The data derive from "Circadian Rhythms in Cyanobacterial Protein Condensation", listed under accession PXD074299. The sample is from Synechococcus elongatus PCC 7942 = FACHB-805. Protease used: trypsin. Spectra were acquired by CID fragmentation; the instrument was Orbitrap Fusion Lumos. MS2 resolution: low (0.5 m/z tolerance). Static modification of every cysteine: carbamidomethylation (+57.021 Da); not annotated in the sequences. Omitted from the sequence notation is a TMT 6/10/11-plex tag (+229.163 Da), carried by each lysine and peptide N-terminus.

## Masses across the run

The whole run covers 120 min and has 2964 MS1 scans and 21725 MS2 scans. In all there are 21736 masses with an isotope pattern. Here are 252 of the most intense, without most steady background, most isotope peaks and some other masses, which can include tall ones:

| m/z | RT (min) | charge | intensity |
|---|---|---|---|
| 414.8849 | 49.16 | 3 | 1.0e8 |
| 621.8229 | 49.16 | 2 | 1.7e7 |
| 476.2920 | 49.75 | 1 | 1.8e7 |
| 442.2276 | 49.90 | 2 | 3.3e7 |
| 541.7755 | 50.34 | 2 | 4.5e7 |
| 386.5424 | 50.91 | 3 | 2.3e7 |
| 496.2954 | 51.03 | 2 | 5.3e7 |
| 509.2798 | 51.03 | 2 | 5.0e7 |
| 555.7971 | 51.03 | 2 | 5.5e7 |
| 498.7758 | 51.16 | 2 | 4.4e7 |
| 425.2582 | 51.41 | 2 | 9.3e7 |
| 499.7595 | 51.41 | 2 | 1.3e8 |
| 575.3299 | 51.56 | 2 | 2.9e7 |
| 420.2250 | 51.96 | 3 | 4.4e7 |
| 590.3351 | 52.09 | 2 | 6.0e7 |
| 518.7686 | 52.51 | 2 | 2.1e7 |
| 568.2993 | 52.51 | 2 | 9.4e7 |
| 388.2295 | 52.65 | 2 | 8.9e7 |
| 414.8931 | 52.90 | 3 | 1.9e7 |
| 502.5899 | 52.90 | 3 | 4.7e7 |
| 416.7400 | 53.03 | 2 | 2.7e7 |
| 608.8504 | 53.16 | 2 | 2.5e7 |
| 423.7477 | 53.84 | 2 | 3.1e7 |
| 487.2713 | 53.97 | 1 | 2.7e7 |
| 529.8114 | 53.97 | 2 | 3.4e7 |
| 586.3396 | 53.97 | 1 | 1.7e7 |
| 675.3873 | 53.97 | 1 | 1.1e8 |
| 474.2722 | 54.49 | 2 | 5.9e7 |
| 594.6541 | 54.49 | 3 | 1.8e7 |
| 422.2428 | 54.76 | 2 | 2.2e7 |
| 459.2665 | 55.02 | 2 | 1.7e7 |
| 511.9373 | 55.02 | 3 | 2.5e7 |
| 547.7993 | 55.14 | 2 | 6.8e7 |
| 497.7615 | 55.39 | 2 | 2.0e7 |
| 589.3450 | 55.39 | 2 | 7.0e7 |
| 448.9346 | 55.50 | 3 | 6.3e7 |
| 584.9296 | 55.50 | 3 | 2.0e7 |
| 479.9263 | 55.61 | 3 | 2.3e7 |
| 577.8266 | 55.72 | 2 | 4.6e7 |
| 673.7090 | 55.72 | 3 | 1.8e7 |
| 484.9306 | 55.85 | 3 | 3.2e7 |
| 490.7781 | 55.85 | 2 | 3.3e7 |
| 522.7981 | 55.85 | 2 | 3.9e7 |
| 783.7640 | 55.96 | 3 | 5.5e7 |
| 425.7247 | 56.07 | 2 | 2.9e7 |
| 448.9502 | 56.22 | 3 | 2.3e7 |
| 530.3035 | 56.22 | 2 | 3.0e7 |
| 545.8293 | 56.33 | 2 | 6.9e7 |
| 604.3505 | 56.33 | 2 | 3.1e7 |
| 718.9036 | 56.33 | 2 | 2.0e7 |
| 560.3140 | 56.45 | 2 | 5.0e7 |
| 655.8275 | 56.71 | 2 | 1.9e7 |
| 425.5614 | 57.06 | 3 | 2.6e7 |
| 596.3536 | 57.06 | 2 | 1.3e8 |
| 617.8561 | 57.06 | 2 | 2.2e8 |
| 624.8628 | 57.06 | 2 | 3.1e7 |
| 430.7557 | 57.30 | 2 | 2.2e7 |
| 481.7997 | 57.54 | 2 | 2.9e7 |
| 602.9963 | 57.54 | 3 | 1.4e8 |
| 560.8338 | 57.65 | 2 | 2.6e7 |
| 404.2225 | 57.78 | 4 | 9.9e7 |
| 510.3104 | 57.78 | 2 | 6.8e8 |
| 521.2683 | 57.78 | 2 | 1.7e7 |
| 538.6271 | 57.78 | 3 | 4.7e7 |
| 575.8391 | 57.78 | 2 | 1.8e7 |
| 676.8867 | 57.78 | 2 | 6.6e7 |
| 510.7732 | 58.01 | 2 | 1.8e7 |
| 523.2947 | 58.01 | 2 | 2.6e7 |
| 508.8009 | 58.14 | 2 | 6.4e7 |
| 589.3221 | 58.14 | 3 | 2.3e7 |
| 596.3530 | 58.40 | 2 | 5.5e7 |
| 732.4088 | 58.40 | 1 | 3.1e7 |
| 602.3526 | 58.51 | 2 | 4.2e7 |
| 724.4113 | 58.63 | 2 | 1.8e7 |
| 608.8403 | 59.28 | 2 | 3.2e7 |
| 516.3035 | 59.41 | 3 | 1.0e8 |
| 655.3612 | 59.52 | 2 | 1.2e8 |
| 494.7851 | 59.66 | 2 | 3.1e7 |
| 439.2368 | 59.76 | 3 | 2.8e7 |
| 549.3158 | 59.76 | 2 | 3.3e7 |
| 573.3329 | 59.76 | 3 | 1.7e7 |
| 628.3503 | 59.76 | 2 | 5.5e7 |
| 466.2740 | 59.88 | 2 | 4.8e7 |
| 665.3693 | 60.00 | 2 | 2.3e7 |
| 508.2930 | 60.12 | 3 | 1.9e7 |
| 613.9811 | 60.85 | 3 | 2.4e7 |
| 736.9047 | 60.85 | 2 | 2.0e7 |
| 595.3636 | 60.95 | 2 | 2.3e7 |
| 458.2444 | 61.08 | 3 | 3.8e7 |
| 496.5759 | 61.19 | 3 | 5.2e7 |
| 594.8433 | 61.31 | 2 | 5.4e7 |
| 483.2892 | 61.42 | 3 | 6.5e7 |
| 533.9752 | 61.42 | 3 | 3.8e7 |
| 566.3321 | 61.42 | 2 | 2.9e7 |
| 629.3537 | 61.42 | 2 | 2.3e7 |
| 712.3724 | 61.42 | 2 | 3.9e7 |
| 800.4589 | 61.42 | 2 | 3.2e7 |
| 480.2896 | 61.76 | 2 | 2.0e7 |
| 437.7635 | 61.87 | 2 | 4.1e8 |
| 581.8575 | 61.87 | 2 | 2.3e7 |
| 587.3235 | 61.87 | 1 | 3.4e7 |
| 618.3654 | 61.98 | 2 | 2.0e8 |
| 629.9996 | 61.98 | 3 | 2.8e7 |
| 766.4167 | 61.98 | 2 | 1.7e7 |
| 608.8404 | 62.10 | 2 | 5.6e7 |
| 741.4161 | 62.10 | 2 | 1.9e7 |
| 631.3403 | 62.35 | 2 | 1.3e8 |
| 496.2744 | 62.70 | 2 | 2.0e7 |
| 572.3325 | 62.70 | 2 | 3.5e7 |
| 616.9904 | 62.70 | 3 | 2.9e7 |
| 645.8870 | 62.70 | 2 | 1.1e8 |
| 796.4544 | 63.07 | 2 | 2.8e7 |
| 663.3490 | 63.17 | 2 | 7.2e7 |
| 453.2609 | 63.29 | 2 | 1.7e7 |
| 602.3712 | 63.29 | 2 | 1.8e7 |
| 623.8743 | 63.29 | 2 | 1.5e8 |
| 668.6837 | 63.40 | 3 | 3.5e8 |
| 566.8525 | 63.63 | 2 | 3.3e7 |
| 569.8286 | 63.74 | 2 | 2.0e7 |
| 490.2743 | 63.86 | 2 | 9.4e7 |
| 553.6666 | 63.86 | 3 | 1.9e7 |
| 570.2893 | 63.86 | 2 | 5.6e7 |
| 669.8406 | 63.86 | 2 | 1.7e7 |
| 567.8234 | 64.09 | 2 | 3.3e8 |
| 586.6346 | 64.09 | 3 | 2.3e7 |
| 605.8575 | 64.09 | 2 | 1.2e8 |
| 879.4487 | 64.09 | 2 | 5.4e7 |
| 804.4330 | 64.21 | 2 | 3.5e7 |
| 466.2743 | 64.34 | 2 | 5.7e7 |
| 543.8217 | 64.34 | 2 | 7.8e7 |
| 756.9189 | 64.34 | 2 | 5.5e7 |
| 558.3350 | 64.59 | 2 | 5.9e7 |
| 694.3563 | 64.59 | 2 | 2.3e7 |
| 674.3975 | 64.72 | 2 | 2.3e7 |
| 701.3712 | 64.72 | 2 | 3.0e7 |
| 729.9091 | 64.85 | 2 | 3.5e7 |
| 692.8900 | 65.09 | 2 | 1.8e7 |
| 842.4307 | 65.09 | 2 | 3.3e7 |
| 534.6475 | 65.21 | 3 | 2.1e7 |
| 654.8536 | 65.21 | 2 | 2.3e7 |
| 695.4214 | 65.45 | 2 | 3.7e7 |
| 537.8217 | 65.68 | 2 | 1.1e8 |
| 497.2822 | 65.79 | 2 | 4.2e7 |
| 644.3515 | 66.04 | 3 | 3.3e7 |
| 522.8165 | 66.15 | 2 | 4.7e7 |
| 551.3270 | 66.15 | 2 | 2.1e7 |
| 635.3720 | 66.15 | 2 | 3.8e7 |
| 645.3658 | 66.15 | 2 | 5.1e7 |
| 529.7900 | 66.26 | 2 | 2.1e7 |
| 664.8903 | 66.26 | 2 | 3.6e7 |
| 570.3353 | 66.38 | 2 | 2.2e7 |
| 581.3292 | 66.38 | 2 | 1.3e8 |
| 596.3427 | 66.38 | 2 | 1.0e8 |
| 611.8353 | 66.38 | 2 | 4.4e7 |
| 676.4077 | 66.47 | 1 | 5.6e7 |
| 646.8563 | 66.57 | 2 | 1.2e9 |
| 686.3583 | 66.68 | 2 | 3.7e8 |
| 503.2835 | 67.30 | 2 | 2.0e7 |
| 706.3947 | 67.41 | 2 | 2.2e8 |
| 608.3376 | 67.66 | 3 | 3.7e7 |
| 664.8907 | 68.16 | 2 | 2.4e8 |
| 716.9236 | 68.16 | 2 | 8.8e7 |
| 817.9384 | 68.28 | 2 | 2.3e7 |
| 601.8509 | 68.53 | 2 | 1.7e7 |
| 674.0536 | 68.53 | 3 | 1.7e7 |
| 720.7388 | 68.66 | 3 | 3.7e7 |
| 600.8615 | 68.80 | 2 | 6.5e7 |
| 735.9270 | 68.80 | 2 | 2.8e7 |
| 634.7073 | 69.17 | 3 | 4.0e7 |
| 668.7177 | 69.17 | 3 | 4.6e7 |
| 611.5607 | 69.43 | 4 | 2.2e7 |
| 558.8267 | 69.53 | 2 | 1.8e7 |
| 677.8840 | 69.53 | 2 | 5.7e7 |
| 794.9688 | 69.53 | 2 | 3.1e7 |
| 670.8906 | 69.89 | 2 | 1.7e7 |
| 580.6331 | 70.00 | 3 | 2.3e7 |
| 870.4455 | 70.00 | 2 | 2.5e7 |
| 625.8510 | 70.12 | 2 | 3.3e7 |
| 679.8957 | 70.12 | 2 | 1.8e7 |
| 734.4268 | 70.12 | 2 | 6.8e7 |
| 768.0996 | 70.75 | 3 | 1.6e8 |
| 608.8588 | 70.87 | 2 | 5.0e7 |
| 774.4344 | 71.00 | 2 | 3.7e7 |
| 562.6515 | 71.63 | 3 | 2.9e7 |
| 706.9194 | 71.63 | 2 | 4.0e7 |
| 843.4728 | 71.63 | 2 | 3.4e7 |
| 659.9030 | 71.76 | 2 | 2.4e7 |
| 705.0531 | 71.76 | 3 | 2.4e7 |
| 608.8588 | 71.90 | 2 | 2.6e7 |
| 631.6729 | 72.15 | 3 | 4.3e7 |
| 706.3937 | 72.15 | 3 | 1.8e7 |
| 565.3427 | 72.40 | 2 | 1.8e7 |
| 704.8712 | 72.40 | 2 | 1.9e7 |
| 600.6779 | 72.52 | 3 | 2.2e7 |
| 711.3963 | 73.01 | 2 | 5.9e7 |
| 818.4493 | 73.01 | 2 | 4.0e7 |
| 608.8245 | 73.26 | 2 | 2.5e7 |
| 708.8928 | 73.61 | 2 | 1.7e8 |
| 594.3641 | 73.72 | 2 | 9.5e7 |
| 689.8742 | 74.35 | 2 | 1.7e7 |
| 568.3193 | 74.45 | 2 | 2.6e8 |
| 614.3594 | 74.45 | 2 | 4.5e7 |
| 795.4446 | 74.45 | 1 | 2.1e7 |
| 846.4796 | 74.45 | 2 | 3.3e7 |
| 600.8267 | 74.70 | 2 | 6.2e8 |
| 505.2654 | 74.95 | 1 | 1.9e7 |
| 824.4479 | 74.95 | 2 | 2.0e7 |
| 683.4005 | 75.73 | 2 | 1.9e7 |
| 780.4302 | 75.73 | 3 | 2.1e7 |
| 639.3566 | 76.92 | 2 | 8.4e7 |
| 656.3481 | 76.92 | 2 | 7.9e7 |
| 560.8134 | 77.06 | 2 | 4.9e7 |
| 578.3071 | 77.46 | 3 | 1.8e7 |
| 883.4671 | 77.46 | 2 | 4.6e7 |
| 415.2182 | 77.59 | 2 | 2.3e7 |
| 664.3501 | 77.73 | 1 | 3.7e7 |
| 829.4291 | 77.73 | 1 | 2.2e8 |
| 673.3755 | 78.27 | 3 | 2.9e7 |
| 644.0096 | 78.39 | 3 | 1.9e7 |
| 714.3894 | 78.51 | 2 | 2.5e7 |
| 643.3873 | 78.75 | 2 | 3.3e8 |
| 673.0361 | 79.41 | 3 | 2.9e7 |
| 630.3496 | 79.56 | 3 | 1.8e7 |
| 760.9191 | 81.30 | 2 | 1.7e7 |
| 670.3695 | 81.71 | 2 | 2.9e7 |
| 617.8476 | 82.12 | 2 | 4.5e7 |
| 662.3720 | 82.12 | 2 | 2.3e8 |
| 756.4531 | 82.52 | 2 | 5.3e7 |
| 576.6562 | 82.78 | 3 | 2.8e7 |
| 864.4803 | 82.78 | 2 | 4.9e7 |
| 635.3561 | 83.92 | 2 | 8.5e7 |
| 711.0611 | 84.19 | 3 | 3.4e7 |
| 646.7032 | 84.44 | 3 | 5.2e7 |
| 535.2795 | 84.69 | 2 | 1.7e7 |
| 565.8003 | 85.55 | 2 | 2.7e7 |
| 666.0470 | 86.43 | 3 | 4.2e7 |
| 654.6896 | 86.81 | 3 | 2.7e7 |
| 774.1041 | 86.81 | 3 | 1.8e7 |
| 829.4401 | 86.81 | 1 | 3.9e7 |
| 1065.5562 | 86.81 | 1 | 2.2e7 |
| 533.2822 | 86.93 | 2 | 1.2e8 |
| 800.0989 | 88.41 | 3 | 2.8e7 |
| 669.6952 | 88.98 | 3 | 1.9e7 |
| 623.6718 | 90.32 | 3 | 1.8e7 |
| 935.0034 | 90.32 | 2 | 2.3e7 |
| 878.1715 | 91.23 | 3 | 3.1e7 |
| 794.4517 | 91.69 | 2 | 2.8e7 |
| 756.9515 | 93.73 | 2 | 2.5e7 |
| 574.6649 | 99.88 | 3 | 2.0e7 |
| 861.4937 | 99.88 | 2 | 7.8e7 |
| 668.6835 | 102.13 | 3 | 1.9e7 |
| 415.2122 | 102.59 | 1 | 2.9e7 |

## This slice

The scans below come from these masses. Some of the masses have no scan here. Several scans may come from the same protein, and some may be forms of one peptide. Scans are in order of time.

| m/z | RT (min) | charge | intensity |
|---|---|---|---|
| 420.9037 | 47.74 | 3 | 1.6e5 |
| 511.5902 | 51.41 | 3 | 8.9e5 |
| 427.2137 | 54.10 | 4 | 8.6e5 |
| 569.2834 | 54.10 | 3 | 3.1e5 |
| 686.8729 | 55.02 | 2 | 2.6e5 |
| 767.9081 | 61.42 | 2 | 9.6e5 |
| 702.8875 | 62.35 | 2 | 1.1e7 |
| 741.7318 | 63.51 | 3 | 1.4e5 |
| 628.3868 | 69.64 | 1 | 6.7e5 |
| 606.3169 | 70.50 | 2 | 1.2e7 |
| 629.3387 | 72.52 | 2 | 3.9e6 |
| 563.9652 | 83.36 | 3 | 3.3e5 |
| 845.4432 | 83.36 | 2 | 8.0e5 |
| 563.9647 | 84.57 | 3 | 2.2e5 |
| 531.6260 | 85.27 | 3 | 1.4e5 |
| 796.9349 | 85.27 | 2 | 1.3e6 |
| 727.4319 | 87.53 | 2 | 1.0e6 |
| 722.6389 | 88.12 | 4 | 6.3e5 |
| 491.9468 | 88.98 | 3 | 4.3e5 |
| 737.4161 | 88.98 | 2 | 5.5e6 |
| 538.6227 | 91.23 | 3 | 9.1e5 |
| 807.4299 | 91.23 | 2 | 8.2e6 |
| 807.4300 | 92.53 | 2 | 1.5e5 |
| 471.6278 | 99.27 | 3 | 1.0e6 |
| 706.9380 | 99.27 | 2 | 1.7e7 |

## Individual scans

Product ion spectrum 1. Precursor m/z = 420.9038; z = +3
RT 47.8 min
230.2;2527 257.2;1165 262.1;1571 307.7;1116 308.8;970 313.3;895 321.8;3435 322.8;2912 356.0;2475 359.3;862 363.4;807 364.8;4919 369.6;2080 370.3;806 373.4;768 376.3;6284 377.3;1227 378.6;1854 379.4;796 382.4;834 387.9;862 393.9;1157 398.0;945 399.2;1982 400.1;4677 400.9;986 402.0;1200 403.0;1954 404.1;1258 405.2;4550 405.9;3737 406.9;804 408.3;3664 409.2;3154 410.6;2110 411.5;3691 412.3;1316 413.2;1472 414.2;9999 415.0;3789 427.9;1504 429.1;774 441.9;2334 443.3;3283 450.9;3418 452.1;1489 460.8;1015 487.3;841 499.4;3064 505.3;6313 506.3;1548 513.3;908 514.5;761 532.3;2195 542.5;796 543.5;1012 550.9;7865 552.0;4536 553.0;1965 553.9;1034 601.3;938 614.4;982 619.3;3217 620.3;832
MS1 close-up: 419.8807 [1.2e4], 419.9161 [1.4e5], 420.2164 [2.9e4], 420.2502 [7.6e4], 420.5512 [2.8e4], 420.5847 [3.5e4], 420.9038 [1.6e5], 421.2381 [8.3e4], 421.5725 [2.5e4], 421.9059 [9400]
Rank 1: SSQSHEK
Match confidence: 99%
Runners-up: none in contention
Annotated peaks: [(376.3, "y1"), (377.3, "y1 13C"), (443.3, "b6++"), (505.3, "y2"), (506.3, "y2 13C"), (532.3, "b3"), (619.3, "b4"), (620.3, "b4 13C")]

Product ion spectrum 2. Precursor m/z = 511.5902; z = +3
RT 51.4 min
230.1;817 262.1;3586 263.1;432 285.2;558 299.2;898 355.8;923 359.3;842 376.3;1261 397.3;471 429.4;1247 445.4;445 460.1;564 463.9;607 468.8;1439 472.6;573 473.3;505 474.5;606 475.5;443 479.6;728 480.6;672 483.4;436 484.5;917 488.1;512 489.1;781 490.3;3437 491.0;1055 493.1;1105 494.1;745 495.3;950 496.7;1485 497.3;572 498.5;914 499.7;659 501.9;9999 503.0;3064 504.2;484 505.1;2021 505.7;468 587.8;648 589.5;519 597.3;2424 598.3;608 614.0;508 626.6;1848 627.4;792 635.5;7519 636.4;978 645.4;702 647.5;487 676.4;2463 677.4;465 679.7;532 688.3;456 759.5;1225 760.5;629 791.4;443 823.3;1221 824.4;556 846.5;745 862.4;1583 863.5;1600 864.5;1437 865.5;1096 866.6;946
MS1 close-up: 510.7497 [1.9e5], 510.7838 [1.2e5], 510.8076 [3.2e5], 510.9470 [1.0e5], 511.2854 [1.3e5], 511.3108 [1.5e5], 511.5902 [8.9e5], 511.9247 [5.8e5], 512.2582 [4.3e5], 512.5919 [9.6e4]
Rank 1: ETHIM[Oxidation]SSPTER
Match confidence: 99%
Runners-up: none in contention
Annotated peaks: [(299.2, "b3++"), (355.8, "b4++"), (359.3, "b1"), (429.4, "b5++"), (468.8, "y8++"), (501.9, "y4"), (503.0, "y4 13C"), (587.8, "y10++"), (597.3, "b3"), (598.3, "b3 13C"), (676.4, "y6"), (677.4, "y6 13C"), (823.3, "y7"), (824.4, "y7 13C")]

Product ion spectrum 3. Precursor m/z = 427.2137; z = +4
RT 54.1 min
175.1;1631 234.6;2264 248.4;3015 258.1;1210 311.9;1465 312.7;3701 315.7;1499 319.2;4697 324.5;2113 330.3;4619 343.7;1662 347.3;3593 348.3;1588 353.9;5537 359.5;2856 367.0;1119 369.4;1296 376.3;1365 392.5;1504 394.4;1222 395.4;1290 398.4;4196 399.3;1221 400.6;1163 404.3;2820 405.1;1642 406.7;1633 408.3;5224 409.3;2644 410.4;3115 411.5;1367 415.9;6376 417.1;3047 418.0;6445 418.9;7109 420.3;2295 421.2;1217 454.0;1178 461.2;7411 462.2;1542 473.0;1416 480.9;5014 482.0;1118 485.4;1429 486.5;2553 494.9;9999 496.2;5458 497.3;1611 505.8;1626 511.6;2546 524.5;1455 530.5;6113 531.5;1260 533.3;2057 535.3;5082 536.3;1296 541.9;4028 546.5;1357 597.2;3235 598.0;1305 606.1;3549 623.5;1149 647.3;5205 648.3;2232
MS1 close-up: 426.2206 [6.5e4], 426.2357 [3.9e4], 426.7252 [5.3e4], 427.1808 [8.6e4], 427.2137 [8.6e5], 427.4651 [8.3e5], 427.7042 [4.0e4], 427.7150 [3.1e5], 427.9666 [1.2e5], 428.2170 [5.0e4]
Rank 1: EHQLNHAWNGDR
Match confidence: 99%
Runners-up: none in contention
Annotated peaks: [(175.1, "y1"), (312.7, "b3++"), (347.3, "y3"), (369.4, "b4++"), (461.2, "y4"), (462.2, "y4 13C"), (485.4, "y8++"), (494.9, "b6++"), (496.2, "b2"), (497.3, "b2 13C"), (530.5, "b7++"), (541.9, "y9++"), (606.1, "y10++"), (623.5, "b8++"), (647.3, "y5"), (648.3, "y5 13C")]

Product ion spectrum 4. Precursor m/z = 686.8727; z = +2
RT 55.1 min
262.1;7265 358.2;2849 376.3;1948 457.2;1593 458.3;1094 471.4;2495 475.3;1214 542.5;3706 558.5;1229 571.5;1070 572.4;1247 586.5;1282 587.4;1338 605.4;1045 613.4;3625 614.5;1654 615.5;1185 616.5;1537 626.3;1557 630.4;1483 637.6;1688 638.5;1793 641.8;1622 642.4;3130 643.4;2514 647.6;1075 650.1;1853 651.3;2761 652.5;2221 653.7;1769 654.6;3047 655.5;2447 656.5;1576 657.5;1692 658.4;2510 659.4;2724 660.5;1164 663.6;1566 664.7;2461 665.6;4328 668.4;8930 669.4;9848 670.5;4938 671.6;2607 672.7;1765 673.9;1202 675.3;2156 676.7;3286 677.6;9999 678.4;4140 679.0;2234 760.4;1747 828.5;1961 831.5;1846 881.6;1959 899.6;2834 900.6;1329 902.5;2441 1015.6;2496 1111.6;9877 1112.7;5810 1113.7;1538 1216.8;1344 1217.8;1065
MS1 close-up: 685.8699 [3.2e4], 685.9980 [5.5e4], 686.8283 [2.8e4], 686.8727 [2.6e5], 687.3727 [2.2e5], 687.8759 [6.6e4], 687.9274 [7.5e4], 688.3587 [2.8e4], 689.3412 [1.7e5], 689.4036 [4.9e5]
Rank 1: QLAAAGSAPDSR
Match confidence: 99%
Runners-up: none in contention
Annotated peaks: [(262.1, "y2"), (358.2, "b1"), (457.2, "y4-NH3"), (471.4, "b2"), (542.5, "b3"), (613.4, "b4"), (614.5, "b4 13C"), (677.6, "parent-H2O++"), (760.4, "y8"), (828.5, "b7"), (831.5, "y9"), (881.6, "b8-H2O"), (899.6, "b8"), (900.6, "b8 13C"), (902.5, "y10"), (1015.6, "y11"), (1111.6, "b10"), (1112.7, "b10 13C")]

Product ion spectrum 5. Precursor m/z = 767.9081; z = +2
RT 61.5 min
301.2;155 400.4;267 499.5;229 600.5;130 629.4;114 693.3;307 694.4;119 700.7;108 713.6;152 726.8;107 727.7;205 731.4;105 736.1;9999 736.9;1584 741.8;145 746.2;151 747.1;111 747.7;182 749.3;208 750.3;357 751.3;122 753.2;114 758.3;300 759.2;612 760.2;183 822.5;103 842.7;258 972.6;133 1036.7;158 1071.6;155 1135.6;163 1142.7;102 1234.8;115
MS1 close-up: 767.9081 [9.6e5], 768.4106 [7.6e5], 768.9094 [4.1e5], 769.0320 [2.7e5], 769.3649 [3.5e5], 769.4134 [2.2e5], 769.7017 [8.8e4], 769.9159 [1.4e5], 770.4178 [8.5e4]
Rank 1: AVVTLENGEM[Oxidation]AR
Match confidence: 90%
Runners-up: none in contention
Annotated peaks: [(400.4, "b2"), (499.5, "b3"), (693.3, "y6"), (694.4, "y6 13C"), (759.2, "parent-H2O++"), (842.7, "b6")]

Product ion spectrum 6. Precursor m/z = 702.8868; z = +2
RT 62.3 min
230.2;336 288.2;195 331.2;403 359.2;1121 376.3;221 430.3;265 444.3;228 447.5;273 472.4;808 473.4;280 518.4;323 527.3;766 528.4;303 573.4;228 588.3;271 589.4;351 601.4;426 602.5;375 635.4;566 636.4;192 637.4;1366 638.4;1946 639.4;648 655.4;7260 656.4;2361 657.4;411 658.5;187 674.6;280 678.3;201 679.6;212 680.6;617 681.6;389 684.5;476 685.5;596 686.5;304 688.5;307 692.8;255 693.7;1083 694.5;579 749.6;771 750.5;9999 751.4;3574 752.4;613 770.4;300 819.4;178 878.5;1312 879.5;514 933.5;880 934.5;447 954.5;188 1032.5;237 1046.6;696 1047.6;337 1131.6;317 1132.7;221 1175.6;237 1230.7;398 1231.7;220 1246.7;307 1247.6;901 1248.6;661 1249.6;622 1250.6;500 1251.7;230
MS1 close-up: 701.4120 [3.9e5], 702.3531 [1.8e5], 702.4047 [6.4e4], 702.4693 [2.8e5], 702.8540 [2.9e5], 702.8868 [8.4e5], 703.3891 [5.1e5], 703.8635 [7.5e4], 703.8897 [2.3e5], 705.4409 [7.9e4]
Rank 1: EIYDQPGVVR
Match confidence: 99%
Runners-up: none in contention
Annotated peaks: [(331.2, "a1"), (359.2, "b1"), (430.3, "y4"), (444.3, "a2"), (472.4, "b2"), (473.4, "b2 13C"), (527.3, "y5"), (528.4, "y5 13C"), (635.4, "b3"), (636.4, "b3 13C"), (637.4, "y6-H2O"), (638.4, "y6-NH3"), (639.4, "y6-NH3 13C"), (655.4, "y6"), (656.4, "y6 13C"), (693.7, "parent-H2O++"), (750.5, "b4"), (751.4, "b4 13C"), (770.4, "y7"), (878.5, "b5"), (879.5, "b5 13C"), (933.5, "y8"), (934.5, "y8 13C"), (1032.5, "b7"), (1046.6, "y9"), (1047.6, "y9 13C"), (1131.6, "b8"), (1132.7, "b8 13C"), (1230.7, "b9"), (1231.7, "b9 13C")]

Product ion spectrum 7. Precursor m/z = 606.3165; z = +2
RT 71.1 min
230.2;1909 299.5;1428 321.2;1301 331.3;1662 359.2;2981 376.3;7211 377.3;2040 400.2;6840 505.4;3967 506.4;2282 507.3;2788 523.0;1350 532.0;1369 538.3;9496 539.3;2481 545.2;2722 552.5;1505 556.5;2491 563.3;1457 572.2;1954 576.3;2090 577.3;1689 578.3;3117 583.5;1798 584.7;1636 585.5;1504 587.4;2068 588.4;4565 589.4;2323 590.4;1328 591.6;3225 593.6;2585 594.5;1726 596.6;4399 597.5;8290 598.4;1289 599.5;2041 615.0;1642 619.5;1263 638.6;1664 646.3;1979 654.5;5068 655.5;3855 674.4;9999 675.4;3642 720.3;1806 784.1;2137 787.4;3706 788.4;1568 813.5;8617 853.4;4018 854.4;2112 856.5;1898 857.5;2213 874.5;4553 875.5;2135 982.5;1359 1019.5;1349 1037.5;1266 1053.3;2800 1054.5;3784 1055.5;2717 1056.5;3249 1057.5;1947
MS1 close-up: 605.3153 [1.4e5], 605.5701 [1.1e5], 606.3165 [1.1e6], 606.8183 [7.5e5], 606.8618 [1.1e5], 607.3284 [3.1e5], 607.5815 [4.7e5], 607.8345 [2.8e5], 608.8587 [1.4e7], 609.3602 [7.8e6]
Rank 1: EWELSYR
Match confidence: 99%
Runners-up: none in contention
Annotated peaks: [(321.2, "y2-NH3"), (331.3, "a1"), (359.2, "b1"), (538.3, "y4"), (539.3, "y4 13C"), (545.2, "b2"), (597.5, "parent-H2O++"), (646.3, "a3"), (674.4, "b3"), (675.4, "b3 13C"), (787.4, "b4"), (788.4, "b4 13C"), (853.4, "y6"), (854.4, "y6 13C"), (856.5, "b5-H2O"), (874.5, "b5"), (875.5, "b5 13C"), (1019.5, "b6-H2O"), (1037.5, "b6")]

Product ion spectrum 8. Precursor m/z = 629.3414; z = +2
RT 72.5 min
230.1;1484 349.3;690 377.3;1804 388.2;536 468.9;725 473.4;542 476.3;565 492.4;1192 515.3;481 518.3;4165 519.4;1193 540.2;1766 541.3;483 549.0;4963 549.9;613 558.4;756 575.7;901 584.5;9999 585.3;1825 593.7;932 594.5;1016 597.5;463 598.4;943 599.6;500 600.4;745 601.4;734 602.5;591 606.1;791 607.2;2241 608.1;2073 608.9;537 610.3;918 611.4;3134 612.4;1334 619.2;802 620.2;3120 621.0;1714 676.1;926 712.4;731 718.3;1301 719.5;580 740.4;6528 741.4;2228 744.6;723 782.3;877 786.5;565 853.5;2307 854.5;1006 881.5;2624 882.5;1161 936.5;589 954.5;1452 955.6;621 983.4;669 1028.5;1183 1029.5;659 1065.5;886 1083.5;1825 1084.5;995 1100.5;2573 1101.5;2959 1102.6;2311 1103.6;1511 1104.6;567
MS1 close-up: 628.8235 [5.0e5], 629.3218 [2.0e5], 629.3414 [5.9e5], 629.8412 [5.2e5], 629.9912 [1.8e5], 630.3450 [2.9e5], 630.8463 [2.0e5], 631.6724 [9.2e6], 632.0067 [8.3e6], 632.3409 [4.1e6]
Rank 1: FYAELTER
Match confidence: 90%
Runners-up: none in contention
Annotated peaks: [(349.3, "a1"), (377.3, "b1"), (388.2, "y3-NH3"), (518.3, "y4"), (519.4, "y4 13C"), (540.2, "b2"), (541.3, "b2 13C"), (611.4, "b3"), (612.4, "b3 13C"), (620.2, "parent-H2O++"), (712.4, "a4"), (718.3, "y6"), (719.5, "y6 13C"), (740.4, "b4"), (741.4, "b4 13C"), (853.5, "b5"), (854.5, "b5 13C"), (881.5, "y7"), (882.5, "y7 13C"), (936.5, "b6-H2O"), (954.5, "b6"), (955.6, "b6 13C"), (1065.5, "b7-H2O"), (1083.5, "b7"), (1084.5, "b7 13C")]

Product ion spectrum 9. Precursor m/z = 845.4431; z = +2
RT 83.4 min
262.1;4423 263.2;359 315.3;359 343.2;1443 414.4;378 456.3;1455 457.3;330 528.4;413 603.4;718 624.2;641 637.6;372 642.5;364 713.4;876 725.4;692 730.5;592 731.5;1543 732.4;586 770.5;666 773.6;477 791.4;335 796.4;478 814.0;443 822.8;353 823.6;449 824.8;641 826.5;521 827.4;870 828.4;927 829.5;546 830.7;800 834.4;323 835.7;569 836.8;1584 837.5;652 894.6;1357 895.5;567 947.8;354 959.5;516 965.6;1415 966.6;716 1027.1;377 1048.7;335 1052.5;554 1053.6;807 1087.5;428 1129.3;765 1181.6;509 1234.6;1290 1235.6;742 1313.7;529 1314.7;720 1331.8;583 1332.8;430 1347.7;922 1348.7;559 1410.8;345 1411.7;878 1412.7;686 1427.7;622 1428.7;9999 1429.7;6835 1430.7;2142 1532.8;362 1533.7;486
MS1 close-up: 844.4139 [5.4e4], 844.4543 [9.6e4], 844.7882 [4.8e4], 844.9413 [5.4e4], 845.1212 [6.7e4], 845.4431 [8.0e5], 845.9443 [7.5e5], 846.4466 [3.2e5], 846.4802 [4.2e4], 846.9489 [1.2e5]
Rank 1: LIFQYASFNN[Deamidated]SR
Match confidence: 99%
Runners-up: none in contention
Annotated peaks: [(262.1, "y2"), (315.3, "a1"), (343.2, "b1"), (456.3, "b2"), (457.3, "b2 13C"), (603.4, "b3"), (713.4, "b4-H2O"), (725.4, "y6"), (731.5, "b4"), (732.4, "b4 13C"), (796.4, "y7"), (836.8, "parent-H2O++"), (894.6, "b5"), (895.5, "b5 13C"), (959.5, "y8"), (965.6, "b6"), (966.6, "b6 13C"), (1052.5, "b7"), (1087.5, "y9"), (1181.6, "b8-H2O"), (1234.6, "y10"), (1235.6, "y10 13C"), (1313.7, "b9"), (1347.7, "y11"), (1348.7, "y11 13C"), (1410.8, "b10-H2O"), (1411.7, "b10-NH3"), (1412.7, "b10-NH3 13C"), (1428.7, "b10"), (1429.7, "b10 13C")]

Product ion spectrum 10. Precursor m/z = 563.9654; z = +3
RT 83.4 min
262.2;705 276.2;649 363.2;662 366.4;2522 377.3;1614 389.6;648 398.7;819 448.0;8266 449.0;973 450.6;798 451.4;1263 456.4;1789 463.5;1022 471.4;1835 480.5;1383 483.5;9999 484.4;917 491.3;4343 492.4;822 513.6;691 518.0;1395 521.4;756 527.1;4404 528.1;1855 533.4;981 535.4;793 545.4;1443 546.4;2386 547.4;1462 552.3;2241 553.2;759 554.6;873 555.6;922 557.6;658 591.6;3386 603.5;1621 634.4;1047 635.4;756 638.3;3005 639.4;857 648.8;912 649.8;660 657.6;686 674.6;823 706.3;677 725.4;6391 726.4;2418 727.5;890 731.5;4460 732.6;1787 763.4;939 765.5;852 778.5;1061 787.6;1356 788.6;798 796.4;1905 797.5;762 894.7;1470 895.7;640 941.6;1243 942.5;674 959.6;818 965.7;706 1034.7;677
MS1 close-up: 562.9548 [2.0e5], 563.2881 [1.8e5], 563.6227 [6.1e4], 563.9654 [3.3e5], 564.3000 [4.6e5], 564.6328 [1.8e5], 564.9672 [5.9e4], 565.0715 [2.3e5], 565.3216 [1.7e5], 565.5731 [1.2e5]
The same neutral mass as scan 9, in a different charge state and at about the same time. Recurring here: that scan's b3, b4, b5, b6, y2, y6, y7 and y8.
Rank 1: LIFQYASFNN[Deamidated]SR
Match confidence: 70%
Runners-up: LIFQYASFN[Deamidated]NSR, 25%
Annotated peaks for the leading candidate: [(262.2, "y2"), (363.2, "y6++"), (377.3, "y3"), (398.7, "y7++"), (448.0, "b5++"), (456.4, "b2"), (480.5, "y8++"), (483.5, "b6++"), (491.3, "y4"), (492.4, "y4 13C"), (518.0, "b7-H2O++"), (527.1, "b7++"), (535.4, "y9-H2O++"), (591.6, "b8-H2O++"), (603.5, "b3"), (638.3, "y5"), (639.4, "y5 13C"), (657.6, "b9++"), (674.6, "y11++"), (725.4, "y6"), (726.4, "y6 13C"), (731.5, "b4"), (732.6, "b4 13C"), (796.4, "y7"), (797.5, "y7 13C"), (894.7, "b5"), (895.7, "b5 13C"), (959.6, "y8"), (965.7, "b6"), (1034.7, "b7-H2O")]

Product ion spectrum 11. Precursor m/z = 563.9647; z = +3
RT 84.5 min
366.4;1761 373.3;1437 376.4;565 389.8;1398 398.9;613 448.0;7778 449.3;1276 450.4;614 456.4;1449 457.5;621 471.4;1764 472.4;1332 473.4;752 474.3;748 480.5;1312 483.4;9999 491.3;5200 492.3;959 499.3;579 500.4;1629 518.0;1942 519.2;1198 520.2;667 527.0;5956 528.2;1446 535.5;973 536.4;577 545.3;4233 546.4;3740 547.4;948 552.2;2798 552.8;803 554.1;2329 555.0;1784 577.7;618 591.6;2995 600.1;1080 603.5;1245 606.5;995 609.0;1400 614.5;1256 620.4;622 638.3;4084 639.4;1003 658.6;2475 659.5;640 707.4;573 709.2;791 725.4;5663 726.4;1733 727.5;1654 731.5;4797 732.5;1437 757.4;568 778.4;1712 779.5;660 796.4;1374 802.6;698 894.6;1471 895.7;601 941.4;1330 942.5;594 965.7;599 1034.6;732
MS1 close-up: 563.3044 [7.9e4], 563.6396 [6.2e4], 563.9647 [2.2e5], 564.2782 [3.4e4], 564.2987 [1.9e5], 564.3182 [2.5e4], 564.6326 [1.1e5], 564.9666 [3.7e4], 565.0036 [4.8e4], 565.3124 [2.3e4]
Same neutral mass as scan 9, at another charge. A modification may sit on another residue here, which would move the fragments between the two sites. Recurring here: scan 9's b2, b3, b4, b5, b6, y6 and y7.
Rank 1: LIFQYASFN[Deamidated]NSR
Match confidence: 85%
Runners-up: LIFQYASFNN[Deamidated]SR, 10%
Annotated peaks for the leading candidate: [(376.4, "y3"), (398.9, "y7++"), (448.0, "b5++"), (456.4, "b2"), (480.5, "y8++"), (483.4, "b6++"), (491.3, "y4"), (492.3, "y4 13C"), (518.0, "b7-H2O++"), (527.0, "b7++"), (535.5, "y9-H2O++"), (591.6, "b8-H2O++"), (603.5, "b3"), (609.0, "y10-H2O++"), (620.4, "y5-H2O"), (638.3, "y5"), (639.4, "y5 13C"), (707.4, "y6-H2O"), (725.4, "y6"), (726.4, "y6 13C"), (731.5, "b4"), (732.5, "b4 13C"), (778.4, "y7-H2O"), (779.5, "y7-H2O 13C"), (796.4, "y7"), (894.6, "b5"), (895.7, "b5 13C"), (941.4, "y8-H2O"), (942.5, "y8-H2O 13C"), (965.7, "b6"), (1034.6, "b7-H2O")]

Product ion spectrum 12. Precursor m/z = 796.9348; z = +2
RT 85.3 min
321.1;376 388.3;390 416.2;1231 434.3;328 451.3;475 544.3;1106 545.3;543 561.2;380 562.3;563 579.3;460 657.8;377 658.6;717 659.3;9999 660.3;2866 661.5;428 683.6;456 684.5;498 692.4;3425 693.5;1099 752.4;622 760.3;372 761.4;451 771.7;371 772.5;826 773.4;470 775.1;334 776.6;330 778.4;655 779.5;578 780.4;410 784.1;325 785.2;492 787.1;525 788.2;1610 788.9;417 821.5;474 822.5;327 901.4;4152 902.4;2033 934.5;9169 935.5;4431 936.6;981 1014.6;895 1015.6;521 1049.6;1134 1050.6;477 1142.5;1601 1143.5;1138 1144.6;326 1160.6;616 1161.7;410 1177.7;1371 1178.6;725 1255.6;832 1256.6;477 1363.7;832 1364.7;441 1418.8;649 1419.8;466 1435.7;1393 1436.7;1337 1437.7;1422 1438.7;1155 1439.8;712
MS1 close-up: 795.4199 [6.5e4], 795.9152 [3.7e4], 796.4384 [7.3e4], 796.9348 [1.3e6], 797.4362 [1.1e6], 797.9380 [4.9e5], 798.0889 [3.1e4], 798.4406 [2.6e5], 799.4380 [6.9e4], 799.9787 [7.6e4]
Rank 1: WQDLELQLYR
Match confidence: 99%
Runners-up: none in contention
Annotated peaks: [(321.1, "y2-NH3"), (388.3, "a1"), (416.2, "b1"), (434.3, "y3-NH3"), (451.3, "y3"), (544.3, "b2"), (562.3, "y4-NH3"), (579.3, "y4"), (659.3, "b3"), (660.3, "b3 13C"), (692.4, "y5"), (693.5, "y5 13C"), (772.5, "b4"), (773.4, "b4 13C"), (788.2, "parent-H2O++"), (821.5, "y6"), (901.4, "b5"), (902.4, "b5 13C"), (934.5, "y7"), (935.5, "y7 13C"), (1014.6, "b6"), (1015.6, "b6 13C"), (1049.6, "y8"), (1050.6, "y8 13C"), (1142.5, "b7"), (1143.5, "b7 13C"), (1160.6, "y9-NH3"), (1161.7, "y9-NH3 13C"), (1177.7, "y9"), (1178.6, "y9 13C"), (1255.6, "b8"), (1256.6, "b8 13C"), (1418.8, "b9"), (1419.8, "b9 13C")]

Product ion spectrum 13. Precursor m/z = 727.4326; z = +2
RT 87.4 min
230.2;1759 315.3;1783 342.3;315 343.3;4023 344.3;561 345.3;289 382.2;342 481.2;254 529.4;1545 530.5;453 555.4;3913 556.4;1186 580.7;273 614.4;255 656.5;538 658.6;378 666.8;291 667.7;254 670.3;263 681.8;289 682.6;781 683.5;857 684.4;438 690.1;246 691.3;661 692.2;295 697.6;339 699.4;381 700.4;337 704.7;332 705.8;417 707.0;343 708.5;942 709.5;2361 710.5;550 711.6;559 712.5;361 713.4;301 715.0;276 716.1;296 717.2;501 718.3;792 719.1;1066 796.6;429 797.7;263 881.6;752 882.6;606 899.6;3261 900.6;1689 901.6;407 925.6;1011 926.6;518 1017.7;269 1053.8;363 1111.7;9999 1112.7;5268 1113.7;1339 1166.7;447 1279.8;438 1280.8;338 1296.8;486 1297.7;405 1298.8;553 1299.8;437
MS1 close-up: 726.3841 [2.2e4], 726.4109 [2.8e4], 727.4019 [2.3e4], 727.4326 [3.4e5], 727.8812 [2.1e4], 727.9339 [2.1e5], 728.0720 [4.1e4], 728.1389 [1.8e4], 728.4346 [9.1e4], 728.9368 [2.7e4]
Rank 1: IPDQIEQLLR
Match confidence: 99%
Runners-up: none in contention
Annotated peaks: [(315.3, "a1"), (343.3, "b1"), (529.4, "y4"), (530.5, "y4 13C"), (555.4, "b3"), (556.4, "b3 13C"), (658.6, "y5"), (683.5, "b4"), (684.4, "b4 13C"), (796.6, "b5"), (797.7, "b5 13C"), (881.6, "y7-H2O"), (899.6, "y7"), (900.6, "y7 13C"), (925.6, "b6"), (926.6, "b6 13C"), (1053.8, "b7"), (1111.7, "y9"), (1112.7, "y9 13C"), (1166.7, "b8"), (1279.8, "b9"), (1280.8, "b9 13C")]

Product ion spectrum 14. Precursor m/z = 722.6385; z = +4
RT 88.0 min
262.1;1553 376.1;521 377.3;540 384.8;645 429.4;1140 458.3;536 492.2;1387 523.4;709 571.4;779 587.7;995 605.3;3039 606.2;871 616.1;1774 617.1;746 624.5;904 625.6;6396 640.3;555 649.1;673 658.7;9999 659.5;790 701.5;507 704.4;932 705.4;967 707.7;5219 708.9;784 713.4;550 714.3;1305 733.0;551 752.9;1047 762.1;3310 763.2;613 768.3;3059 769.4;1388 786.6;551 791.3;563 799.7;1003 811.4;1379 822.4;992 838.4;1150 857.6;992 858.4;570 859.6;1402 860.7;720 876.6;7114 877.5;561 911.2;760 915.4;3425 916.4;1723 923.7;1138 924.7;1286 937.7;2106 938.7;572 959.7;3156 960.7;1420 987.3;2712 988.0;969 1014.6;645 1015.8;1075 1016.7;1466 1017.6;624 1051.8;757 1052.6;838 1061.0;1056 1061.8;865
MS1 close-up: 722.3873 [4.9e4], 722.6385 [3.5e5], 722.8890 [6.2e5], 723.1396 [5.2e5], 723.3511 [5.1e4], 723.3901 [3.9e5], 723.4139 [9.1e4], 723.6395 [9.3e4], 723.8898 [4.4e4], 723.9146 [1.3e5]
Rank 1: MPLSQAIAEHRPSLLVFYLDDSR
Match confidence: 99%
Runners-up: none in contention
Annotated peaks: [(262.1, "y2"), (377.3, "y3"), (384.8, "y6++"), (429.4, "b6++"), (492.2, "y4"), (571.4, "b3"), (587.7, "b14+++"), (605.3, "y5"), (606.2, "y5 13C"), (625.6, "b15+++"), (658.7, "b16+++"), (707.7, "b17+++"), (762.1, "b18+++"), (768.3, "y6"), (799.7, "b19+++"), (857.6, "b6"), (858.4, "b6 13C"), (859.6, "y14++"), (915.4, "y7"), (916.4, "y7 13C"), (937.7, "b15++"), (959.7, "y16++"), (987.3, "b16++"), (1014.6, "y8"), (1061.0, "b17++")]

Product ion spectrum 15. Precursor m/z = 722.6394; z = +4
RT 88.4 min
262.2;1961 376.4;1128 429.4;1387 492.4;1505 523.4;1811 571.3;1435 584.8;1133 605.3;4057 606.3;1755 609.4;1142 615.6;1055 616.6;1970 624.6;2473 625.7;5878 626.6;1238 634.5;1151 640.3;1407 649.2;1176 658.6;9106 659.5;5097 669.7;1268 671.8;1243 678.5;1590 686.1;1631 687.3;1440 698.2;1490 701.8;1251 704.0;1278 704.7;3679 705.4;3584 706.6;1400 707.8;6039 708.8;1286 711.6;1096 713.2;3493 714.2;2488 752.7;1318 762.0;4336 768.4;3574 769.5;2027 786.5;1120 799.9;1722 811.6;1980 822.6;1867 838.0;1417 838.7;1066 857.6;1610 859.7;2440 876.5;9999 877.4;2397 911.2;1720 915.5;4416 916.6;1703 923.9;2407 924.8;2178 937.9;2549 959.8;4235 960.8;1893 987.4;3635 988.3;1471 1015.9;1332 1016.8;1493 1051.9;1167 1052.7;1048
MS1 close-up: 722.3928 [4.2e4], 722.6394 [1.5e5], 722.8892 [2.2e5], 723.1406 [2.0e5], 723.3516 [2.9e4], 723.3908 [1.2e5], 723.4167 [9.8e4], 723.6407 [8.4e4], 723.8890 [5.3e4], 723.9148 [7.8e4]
The same precursor as scan 14 and at about the same time. Recurring here: scan 14's b18+++, y2, y4, y5, y6, y7, y14++ and y16++.
Rank 1: MPLSQAIAEHRPSLLVFYLDDSR
Match confidence: 99%
Runners-up: none in contention
Annotated peaks: [(262.2, "y2"), (492.4, "y4"), (571.3, "b3"), (605.3, "y5"), (606.3, "y5 13C"), (625.7, "b15+++"), (658.6, "b16+++ or b4"), (707.8, "b17+++"), (713.2, "y12++"), (762.0, "b18+++"), (768.4, "y6"), (786.5, "b5"), (857.6, "b6"), (859.7, "y14++"), (876.5, "b21+++"), (915.5, "y7"), (916.6, "y7 13C"), (937.9, "b15++"), (959.8, "y16++"), (987.4, "b16++"), (1051.9, "y18++ or b17-H2O++")]

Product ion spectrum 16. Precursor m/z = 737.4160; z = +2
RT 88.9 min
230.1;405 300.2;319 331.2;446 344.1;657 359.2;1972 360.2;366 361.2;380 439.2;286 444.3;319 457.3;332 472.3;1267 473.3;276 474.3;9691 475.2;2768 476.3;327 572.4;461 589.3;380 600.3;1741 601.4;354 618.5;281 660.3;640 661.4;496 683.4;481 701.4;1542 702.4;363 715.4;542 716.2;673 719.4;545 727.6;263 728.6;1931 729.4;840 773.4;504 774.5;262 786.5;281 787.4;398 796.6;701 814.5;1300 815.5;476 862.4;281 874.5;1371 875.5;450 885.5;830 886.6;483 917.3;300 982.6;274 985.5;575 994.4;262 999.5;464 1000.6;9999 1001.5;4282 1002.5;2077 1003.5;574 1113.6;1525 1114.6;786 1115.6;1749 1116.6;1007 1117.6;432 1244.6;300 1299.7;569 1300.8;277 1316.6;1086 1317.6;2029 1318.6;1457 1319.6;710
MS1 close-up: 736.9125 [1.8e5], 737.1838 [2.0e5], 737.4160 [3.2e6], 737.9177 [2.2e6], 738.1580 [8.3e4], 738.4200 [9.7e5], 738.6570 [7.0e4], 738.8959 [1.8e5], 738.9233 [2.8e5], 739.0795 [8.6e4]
Rank 1: ELQTIADLWR
Match confidence: 99%
Runners-up: none in contention
Annotated peaks: [(331.2, "a1"), (344.1, "y2-NH3"), (359.2, "b1"), (360.2, "b1 13C"), (361.2, "y2"), (444.3, "a2"), (457.3, "y3-NH3"), (472.3, "b2"), (473.3, "b2 13C"), (474.3, "y3"), (475.2, "y3 13C"), (589.3, "y4"), (600.3, "b3"), (601.4, "b3 13C"), (660.3, "y5"), (683.4, "b4-H2O"), (701.4, "b4"), (702.4, "b4 13C"), (728.6, "parent-H2O++"), (729.4, "parent-NH3++"), (773.4, "y6"), (774.5, "y6 13C"), (786.5, "a5"), (796.6, "b5-H2O"), (814.5, "b5"), (815.5, "b5 13C"), (874.5, "y7"), (875.5, "y7 13C"), (885.5, "b6"), (886.6, "b6 13C"), (982.6, "b7-H2O"), (985.5, "y8-NH3"), (1000.6, "b7"), (1001.5, "b7 13C"), (1002.5, "y8"), (1003.5, "y8 13C"), (1113.6, "b8"), (1114.6, "b8 13C"), (1115.6, "y9"), (1116.6, "y9 13C"), (1299.7, "b9"), (1300.8, "b9 13C")]

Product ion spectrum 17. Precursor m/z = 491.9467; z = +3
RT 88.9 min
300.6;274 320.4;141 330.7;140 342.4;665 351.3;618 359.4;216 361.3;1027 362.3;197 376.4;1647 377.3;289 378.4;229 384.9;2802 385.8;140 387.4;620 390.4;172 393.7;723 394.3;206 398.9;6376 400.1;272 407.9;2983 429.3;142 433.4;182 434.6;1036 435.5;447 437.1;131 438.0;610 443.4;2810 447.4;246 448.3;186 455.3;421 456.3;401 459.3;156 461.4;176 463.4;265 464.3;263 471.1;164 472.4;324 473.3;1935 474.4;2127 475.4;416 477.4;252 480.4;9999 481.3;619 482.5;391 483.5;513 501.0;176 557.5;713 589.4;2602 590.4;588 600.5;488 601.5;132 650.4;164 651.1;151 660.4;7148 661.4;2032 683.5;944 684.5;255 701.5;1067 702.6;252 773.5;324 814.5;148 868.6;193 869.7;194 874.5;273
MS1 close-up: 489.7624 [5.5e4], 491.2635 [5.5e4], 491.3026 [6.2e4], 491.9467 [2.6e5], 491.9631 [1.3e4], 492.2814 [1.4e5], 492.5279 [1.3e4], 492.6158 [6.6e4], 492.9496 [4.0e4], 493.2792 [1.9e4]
Same neutral mass as scan 16, in a different charge state and at about the same time. The peaks in common include scan 16's b4, b5, y2, y3, y4, y5, y6 and y7.
Rank 1: ELQTIADLWR
Match confidence: 99%
Runners-up: none in contention
Annotated peaks: [(359.4, "b1"), (361.3, "y2"), (362.3, "y2 13C"), (387.4, "y6++"), (398.9, "b5-H2O++"), (407.9, "b5++"), (434.6, "b6-H2O++"), (438.0, "y7++"), (443.4, "b6++"), (472.4, "b2"), (474.4, "y3"), (475.4, "y3 13C"), (557.5, "b8++"), (589.4, "y4"), (590.4, "y4 13C"), (600.5, "b3"), (601.5, "b3 13C"), (660.4, "y5"), (661.4, "y5 13C"), (683.5, "b4-H2O"), (701.5, "b4"), (702.6, "b4 13C"), (773.5, "y6"), (814.5, "b5"), (874.5, "y7")]

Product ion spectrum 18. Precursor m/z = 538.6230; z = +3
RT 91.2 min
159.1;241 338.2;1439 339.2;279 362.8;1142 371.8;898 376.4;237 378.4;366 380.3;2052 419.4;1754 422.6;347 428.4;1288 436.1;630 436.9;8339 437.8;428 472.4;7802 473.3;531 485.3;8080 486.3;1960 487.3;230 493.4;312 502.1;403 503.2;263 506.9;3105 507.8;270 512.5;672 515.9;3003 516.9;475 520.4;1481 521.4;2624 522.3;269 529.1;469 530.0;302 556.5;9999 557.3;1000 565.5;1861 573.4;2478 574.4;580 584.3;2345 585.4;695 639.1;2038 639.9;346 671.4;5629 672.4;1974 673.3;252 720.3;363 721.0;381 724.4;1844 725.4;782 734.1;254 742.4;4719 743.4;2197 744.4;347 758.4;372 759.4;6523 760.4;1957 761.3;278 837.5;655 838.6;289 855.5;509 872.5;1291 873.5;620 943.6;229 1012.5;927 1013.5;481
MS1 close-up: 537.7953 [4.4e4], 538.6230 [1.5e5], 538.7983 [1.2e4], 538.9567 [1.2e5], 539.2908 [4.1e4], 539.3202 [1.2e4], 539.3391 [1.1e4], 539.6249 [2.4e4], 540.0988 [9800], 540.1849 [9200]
Rank 1: DEVWIASVFYR
Match confidence: 99%
Runners-up: none in contention
Annotated peaks: [(159.1, "Imm-W"), (338.2, "y2"), (362.8, "y6-H2O++"), (371.8, "y6++"), (380.3, "b4++"), (419.4, "y7-H2O++"), (428.4, "y7++"), (436.9, "b5++"), (472.4, "b6++"), (485.3, "y3"), (486.3, "y3 13C"), (506.9, "b7-H2O++"), (515.9, "b7++"), (521.4, "y8++"), (556.5, "b8-H2O++"), (565.5, "b8++"), (573.4, "b3"), (574.4, "b3 13C"), (584.3, "y4"), (585.4, "y4 13C"), (639.1, "b9++"), (671.4, "y5"), (672.4, "y5 13C"), (724.4, "y6-H2O"), (742.4, "y6"), (743.4, "y6 13C"), (759.4, "b4"), (760.4, "b4 13C"), (855.5, "y7"), (872.5, "b5"), (873.5, "b5 13C"), (943.6, "b6"), (1012.5, "b7-H2O"), (1013.5, "b7-H2O 13C")]

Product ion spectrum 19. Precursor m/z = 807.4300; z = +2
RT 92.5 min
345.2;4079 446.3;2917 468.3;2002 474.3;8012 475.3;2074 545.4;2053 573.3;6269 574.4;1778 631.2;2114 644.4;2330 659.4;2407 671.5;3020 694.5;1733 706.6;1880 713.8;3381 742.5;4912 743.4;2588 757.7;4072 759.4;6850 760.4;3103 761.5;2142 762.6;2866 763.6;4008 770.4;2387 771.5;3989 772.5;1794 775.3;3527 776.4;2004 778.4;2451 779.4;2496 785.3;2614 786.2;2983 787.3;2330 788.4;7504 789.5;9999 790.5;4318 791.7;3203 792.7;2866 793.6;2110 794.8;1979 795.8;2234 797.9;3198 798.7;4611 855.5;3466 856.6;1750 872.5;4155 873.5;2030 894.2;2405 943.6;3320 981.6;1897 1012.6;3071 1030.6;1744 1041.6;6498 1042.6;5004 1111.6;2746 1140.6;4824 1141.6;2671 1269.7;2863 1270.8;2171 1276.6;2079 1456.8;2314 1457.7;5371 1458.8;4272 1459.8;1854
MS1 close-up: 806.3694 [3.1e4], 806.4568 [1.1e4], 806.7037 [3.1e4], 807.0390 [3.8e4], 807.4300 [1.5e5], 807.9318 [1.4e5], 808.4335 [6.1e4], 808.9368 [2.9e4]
Same neutral mass as scan 18, at another charge. Shared peaks include scan 18's b3, b4, b5, b6, y5, y6 and y7.
Rank 1: DEVWIASVFYR
Match confidence: 99%
Runners-up: none in contention
Annotated peaks: [(345.2, "b1"), (446.3, "a2"), (468.3, "y3-NH3"), (474.3, "b2"), (475.3, "b2 13C"), (545.4, "a3"), (573.3, "b3"), (574.4, "b3 13C"), (671.5, "y5"), (742.5, "y6"), (743.4, "y6 13C"), (759.4, "b4"), (760.4, "b4 13C"), (798.7, "parent-H2O++"), (855.5, "y7"), (856.6, "y7 13C"), (872.5, "b5"), (873.5, "b5 13C"), (943.6, "b6"), (1012.6, "b7-H2O"), (1030.6, "b7"), (1041.6, "y8"), (1042.6, "y8 13C"), (1111.6, "b8-H2O"), (1140.6, "y9"), (1141.6, "y9 13C"), (1269.7, "y10"), (1270.8, "y10 13C"), (1276.6, "b9")]

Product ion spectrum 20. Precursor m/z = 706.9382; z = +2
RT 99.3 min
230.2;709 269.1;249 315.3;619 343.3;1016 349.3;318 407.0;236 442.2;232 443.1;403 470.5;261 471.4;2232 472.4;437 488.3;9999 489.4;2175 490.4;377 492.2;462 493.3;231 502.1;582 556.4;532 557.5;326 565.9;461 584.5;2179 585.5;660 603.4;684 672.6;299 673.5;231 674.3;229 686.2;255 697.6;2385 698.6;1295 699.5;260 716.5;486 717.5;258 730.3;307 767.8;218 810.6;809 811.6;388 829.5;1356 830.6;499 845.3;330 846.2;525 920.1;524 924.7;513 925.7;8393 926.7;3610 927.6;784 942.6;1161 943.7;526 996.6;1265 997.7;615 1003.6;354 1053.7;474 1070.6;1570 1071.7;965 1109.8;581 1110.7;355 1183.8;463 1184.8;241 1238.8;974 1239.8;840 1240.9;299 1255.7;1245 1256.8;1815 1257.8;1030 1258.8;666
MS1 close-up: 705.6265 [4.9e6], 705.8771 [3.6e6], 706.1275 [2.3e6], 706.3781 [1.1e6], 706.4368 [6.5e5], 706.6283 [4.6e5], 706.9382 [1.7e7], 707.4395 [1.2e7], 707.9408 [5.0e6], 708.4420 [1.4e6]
Rank 1: LQIILDALER
Match confidence: 99%
Runners-up: none in contention
Annotated peaks: [(315.3, "a1"), (343.3, "b1"), (471.4, "b2"), (472.4, "b2 13C"), (488.3, "y4"), (489.4, "y4 13C"), (556.4, "a3"), (584.5, "b3"), (585.5, "b3 13C"), (603.4, "y5"), (697.6, "b4"), (698.6, "b4 13C"), (716.5, "y6"), (717.5, "y6 13C"), (810.6, "b5"), (829.5, "y7"), (830.6, "y7 13C"), (925.7, "b6"), (926.7, "b6 13C"), (942.6, "y8"), (943.7, "y8 13C"), (996.6, "b7"), (997.7, "b7 13C"), (1070.6, "y9"), (1071.7, "y9 13C"), (1109.8, "b8"), (1110.7, "b8 13C"), (1238.8, "b9"), (1239.8, "b9 13C")]

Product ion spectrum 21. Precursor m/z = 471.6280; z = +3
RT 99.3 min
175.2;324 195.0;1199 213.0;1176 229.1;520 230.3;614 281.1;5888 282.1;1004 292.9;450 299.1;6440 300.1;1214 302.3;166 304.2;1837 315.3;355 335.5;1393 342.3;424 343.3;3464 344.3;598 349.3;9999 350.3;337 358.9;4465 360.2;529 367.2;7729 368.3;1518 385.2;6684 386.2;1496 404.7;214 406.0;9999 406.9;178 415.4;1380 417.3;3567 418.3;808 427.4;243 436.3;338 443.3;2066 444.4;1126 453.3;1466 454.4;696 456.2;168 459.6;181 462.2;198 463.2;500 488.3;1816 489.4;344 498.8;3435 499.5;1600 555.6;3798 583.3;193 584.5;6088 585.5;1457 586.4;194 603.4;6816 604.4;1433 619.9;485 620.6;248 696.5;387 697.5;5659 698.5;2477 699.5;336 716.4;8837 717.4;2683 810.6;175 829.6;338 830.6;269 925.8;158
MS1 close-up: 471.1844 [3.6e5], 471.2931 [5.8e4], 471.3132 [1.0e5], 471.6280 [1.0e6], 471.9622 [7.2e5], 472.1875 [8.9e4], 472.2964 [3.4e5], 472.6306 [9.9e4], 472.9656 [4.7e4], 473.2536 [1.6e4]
Same neutral mass as scan 20, at another charge and at about the same time. The peaks in common include that scan's b1, b3, b4, b5, y4, y5, y6 and y7.
Rank 1: LQIILDALER
Match confidence: 99%
Runners-up: none in contention
Annotated peaks: [(175.2, "y1"), (304.2, "y2"), (315.3, "a1"), (343.3, "b1"), (358.9, "y6++"), (406.0, "b5++"), (415.4, "y7++"), (417.3, "y3"), (418.3, "y3 13C"), (443.3, "a2"), (453.3, "b2-H2O"), (488.3, "y4"), (489.4, "y4 13C"), (498.8, "b7++"), (555.6, "b8++"), (584.5, "b3"), (585.5, "b3 13C"), (603.4, "y5"), (604.4, "y5 13C"), (619.9, "b9++"), (697.5, "b4"), (698.5, "b4 13C"), (716.4, "y6"), (717.4, "y6 13C"), (810.6, "b5"), (829.6, "y7")]

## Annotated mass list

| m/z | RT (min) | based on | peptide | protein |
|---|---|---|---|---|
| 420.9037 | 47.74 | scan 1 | SSQSHEK | glmS |
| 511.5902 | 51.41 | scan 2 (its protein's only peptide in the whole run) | ETHIM[Oxidation]SSPTER | Exodeoxyribonuclease III (Q31JY2) (rests on one peptide) |
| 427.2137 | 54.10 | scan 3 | EHQLNHAWNGDR | Cold shock protein (Q31LX8) |
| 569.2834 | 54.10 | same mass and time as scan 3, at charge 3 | EHQLNHAWNGDR | Cold shock protein (Q31LX8) |
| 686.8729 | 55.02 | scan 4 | QLAAAGSAPDSR | glmS |
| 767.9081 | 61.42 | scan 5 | AVVTLENGEM[Oxidation]AR | glmS |
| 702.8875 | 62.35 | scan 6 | EIYDQPGVVR | glmS |
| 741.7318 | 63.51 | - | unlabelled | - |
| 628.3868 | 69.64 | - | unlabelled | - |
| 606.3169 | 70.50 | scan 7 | EWELSYR | psbA2 |
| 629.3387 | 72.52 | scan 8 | FYAELTER | ydiU |
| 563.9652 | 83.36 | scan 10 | LIFQYASFNN[Deamidated]SR (site uncertain) | psbA2 (or a close relative) |
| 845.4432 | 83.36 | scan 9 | LIFQYASFNN[Deamidated]SR | psbA2 (or a close relative) |
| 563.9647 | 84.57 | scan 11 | LIFQYASFN[Deamidated]NSR (site uncertain) | psbA2 (or a close relative) |
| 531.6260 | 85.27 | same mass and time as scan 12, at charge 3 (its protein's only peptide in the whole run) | WQDLELQLYR | Uncharacterized protein (Q31PN4) (rests on one peptide) |
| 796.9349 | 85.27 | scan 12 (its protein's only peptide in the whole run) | WQDLELQLYR | Uncharacterized protein (Q31PN4) (rests on one peptide) |
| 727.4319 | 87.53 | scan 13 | IPDQIEQLLR | glmS |
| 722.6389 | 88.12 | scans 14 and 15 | MPLSQAIAEHRPSLLVFYLDDSR | Thioredoxin domain-containing protein (Q31K50) |
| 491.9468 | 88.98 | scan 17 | ELQTIADLWR | Cold shock protein (Q31LX8) |
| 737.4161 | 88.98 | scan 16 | ELQTIADLWR | Cold shock protein (Q31LX8) |
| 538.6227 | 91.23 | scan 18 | DEVWIASVFYR | cynS |
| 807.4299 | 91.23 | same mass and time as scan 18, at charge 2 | DEVWIASVFYR | cynS |
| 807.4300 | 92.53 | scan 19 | DEVWIASVFYR | cynS |
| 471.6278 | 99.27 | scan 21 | LQIILDALER | Cold shock protein (Q31LX8) |
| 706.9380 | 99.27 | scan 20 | LQIILDALER | Cold shock protein (Q31LX8) |

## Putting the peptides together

- Scans 1, 4, 5, 6 and 13: 5 peptides of Glutamine--fructose-6-phosphate aminotransferase [isomerizing] (glmS, Q31QV3). These scans cover residues 139-150, 212-223, 265-274, 457-463 and 474-483 of its 641 residues.
- Scans 3, 16, 17, 20 and 21: 3 peptides of Cold shock protein (Synpcc7942_1911, Q31LX8). These scans cover residues 38-47, 95-106 and 392-401 of its 745 residues.
- Scans 7, 9, 10 and 11: 2 peptides of Photosystem II protein D1 2 (psbA2, P04997). These scans cover residues 130-136 and 258-269 of its 360 residues. 1 of the peptides could also come from a close relative.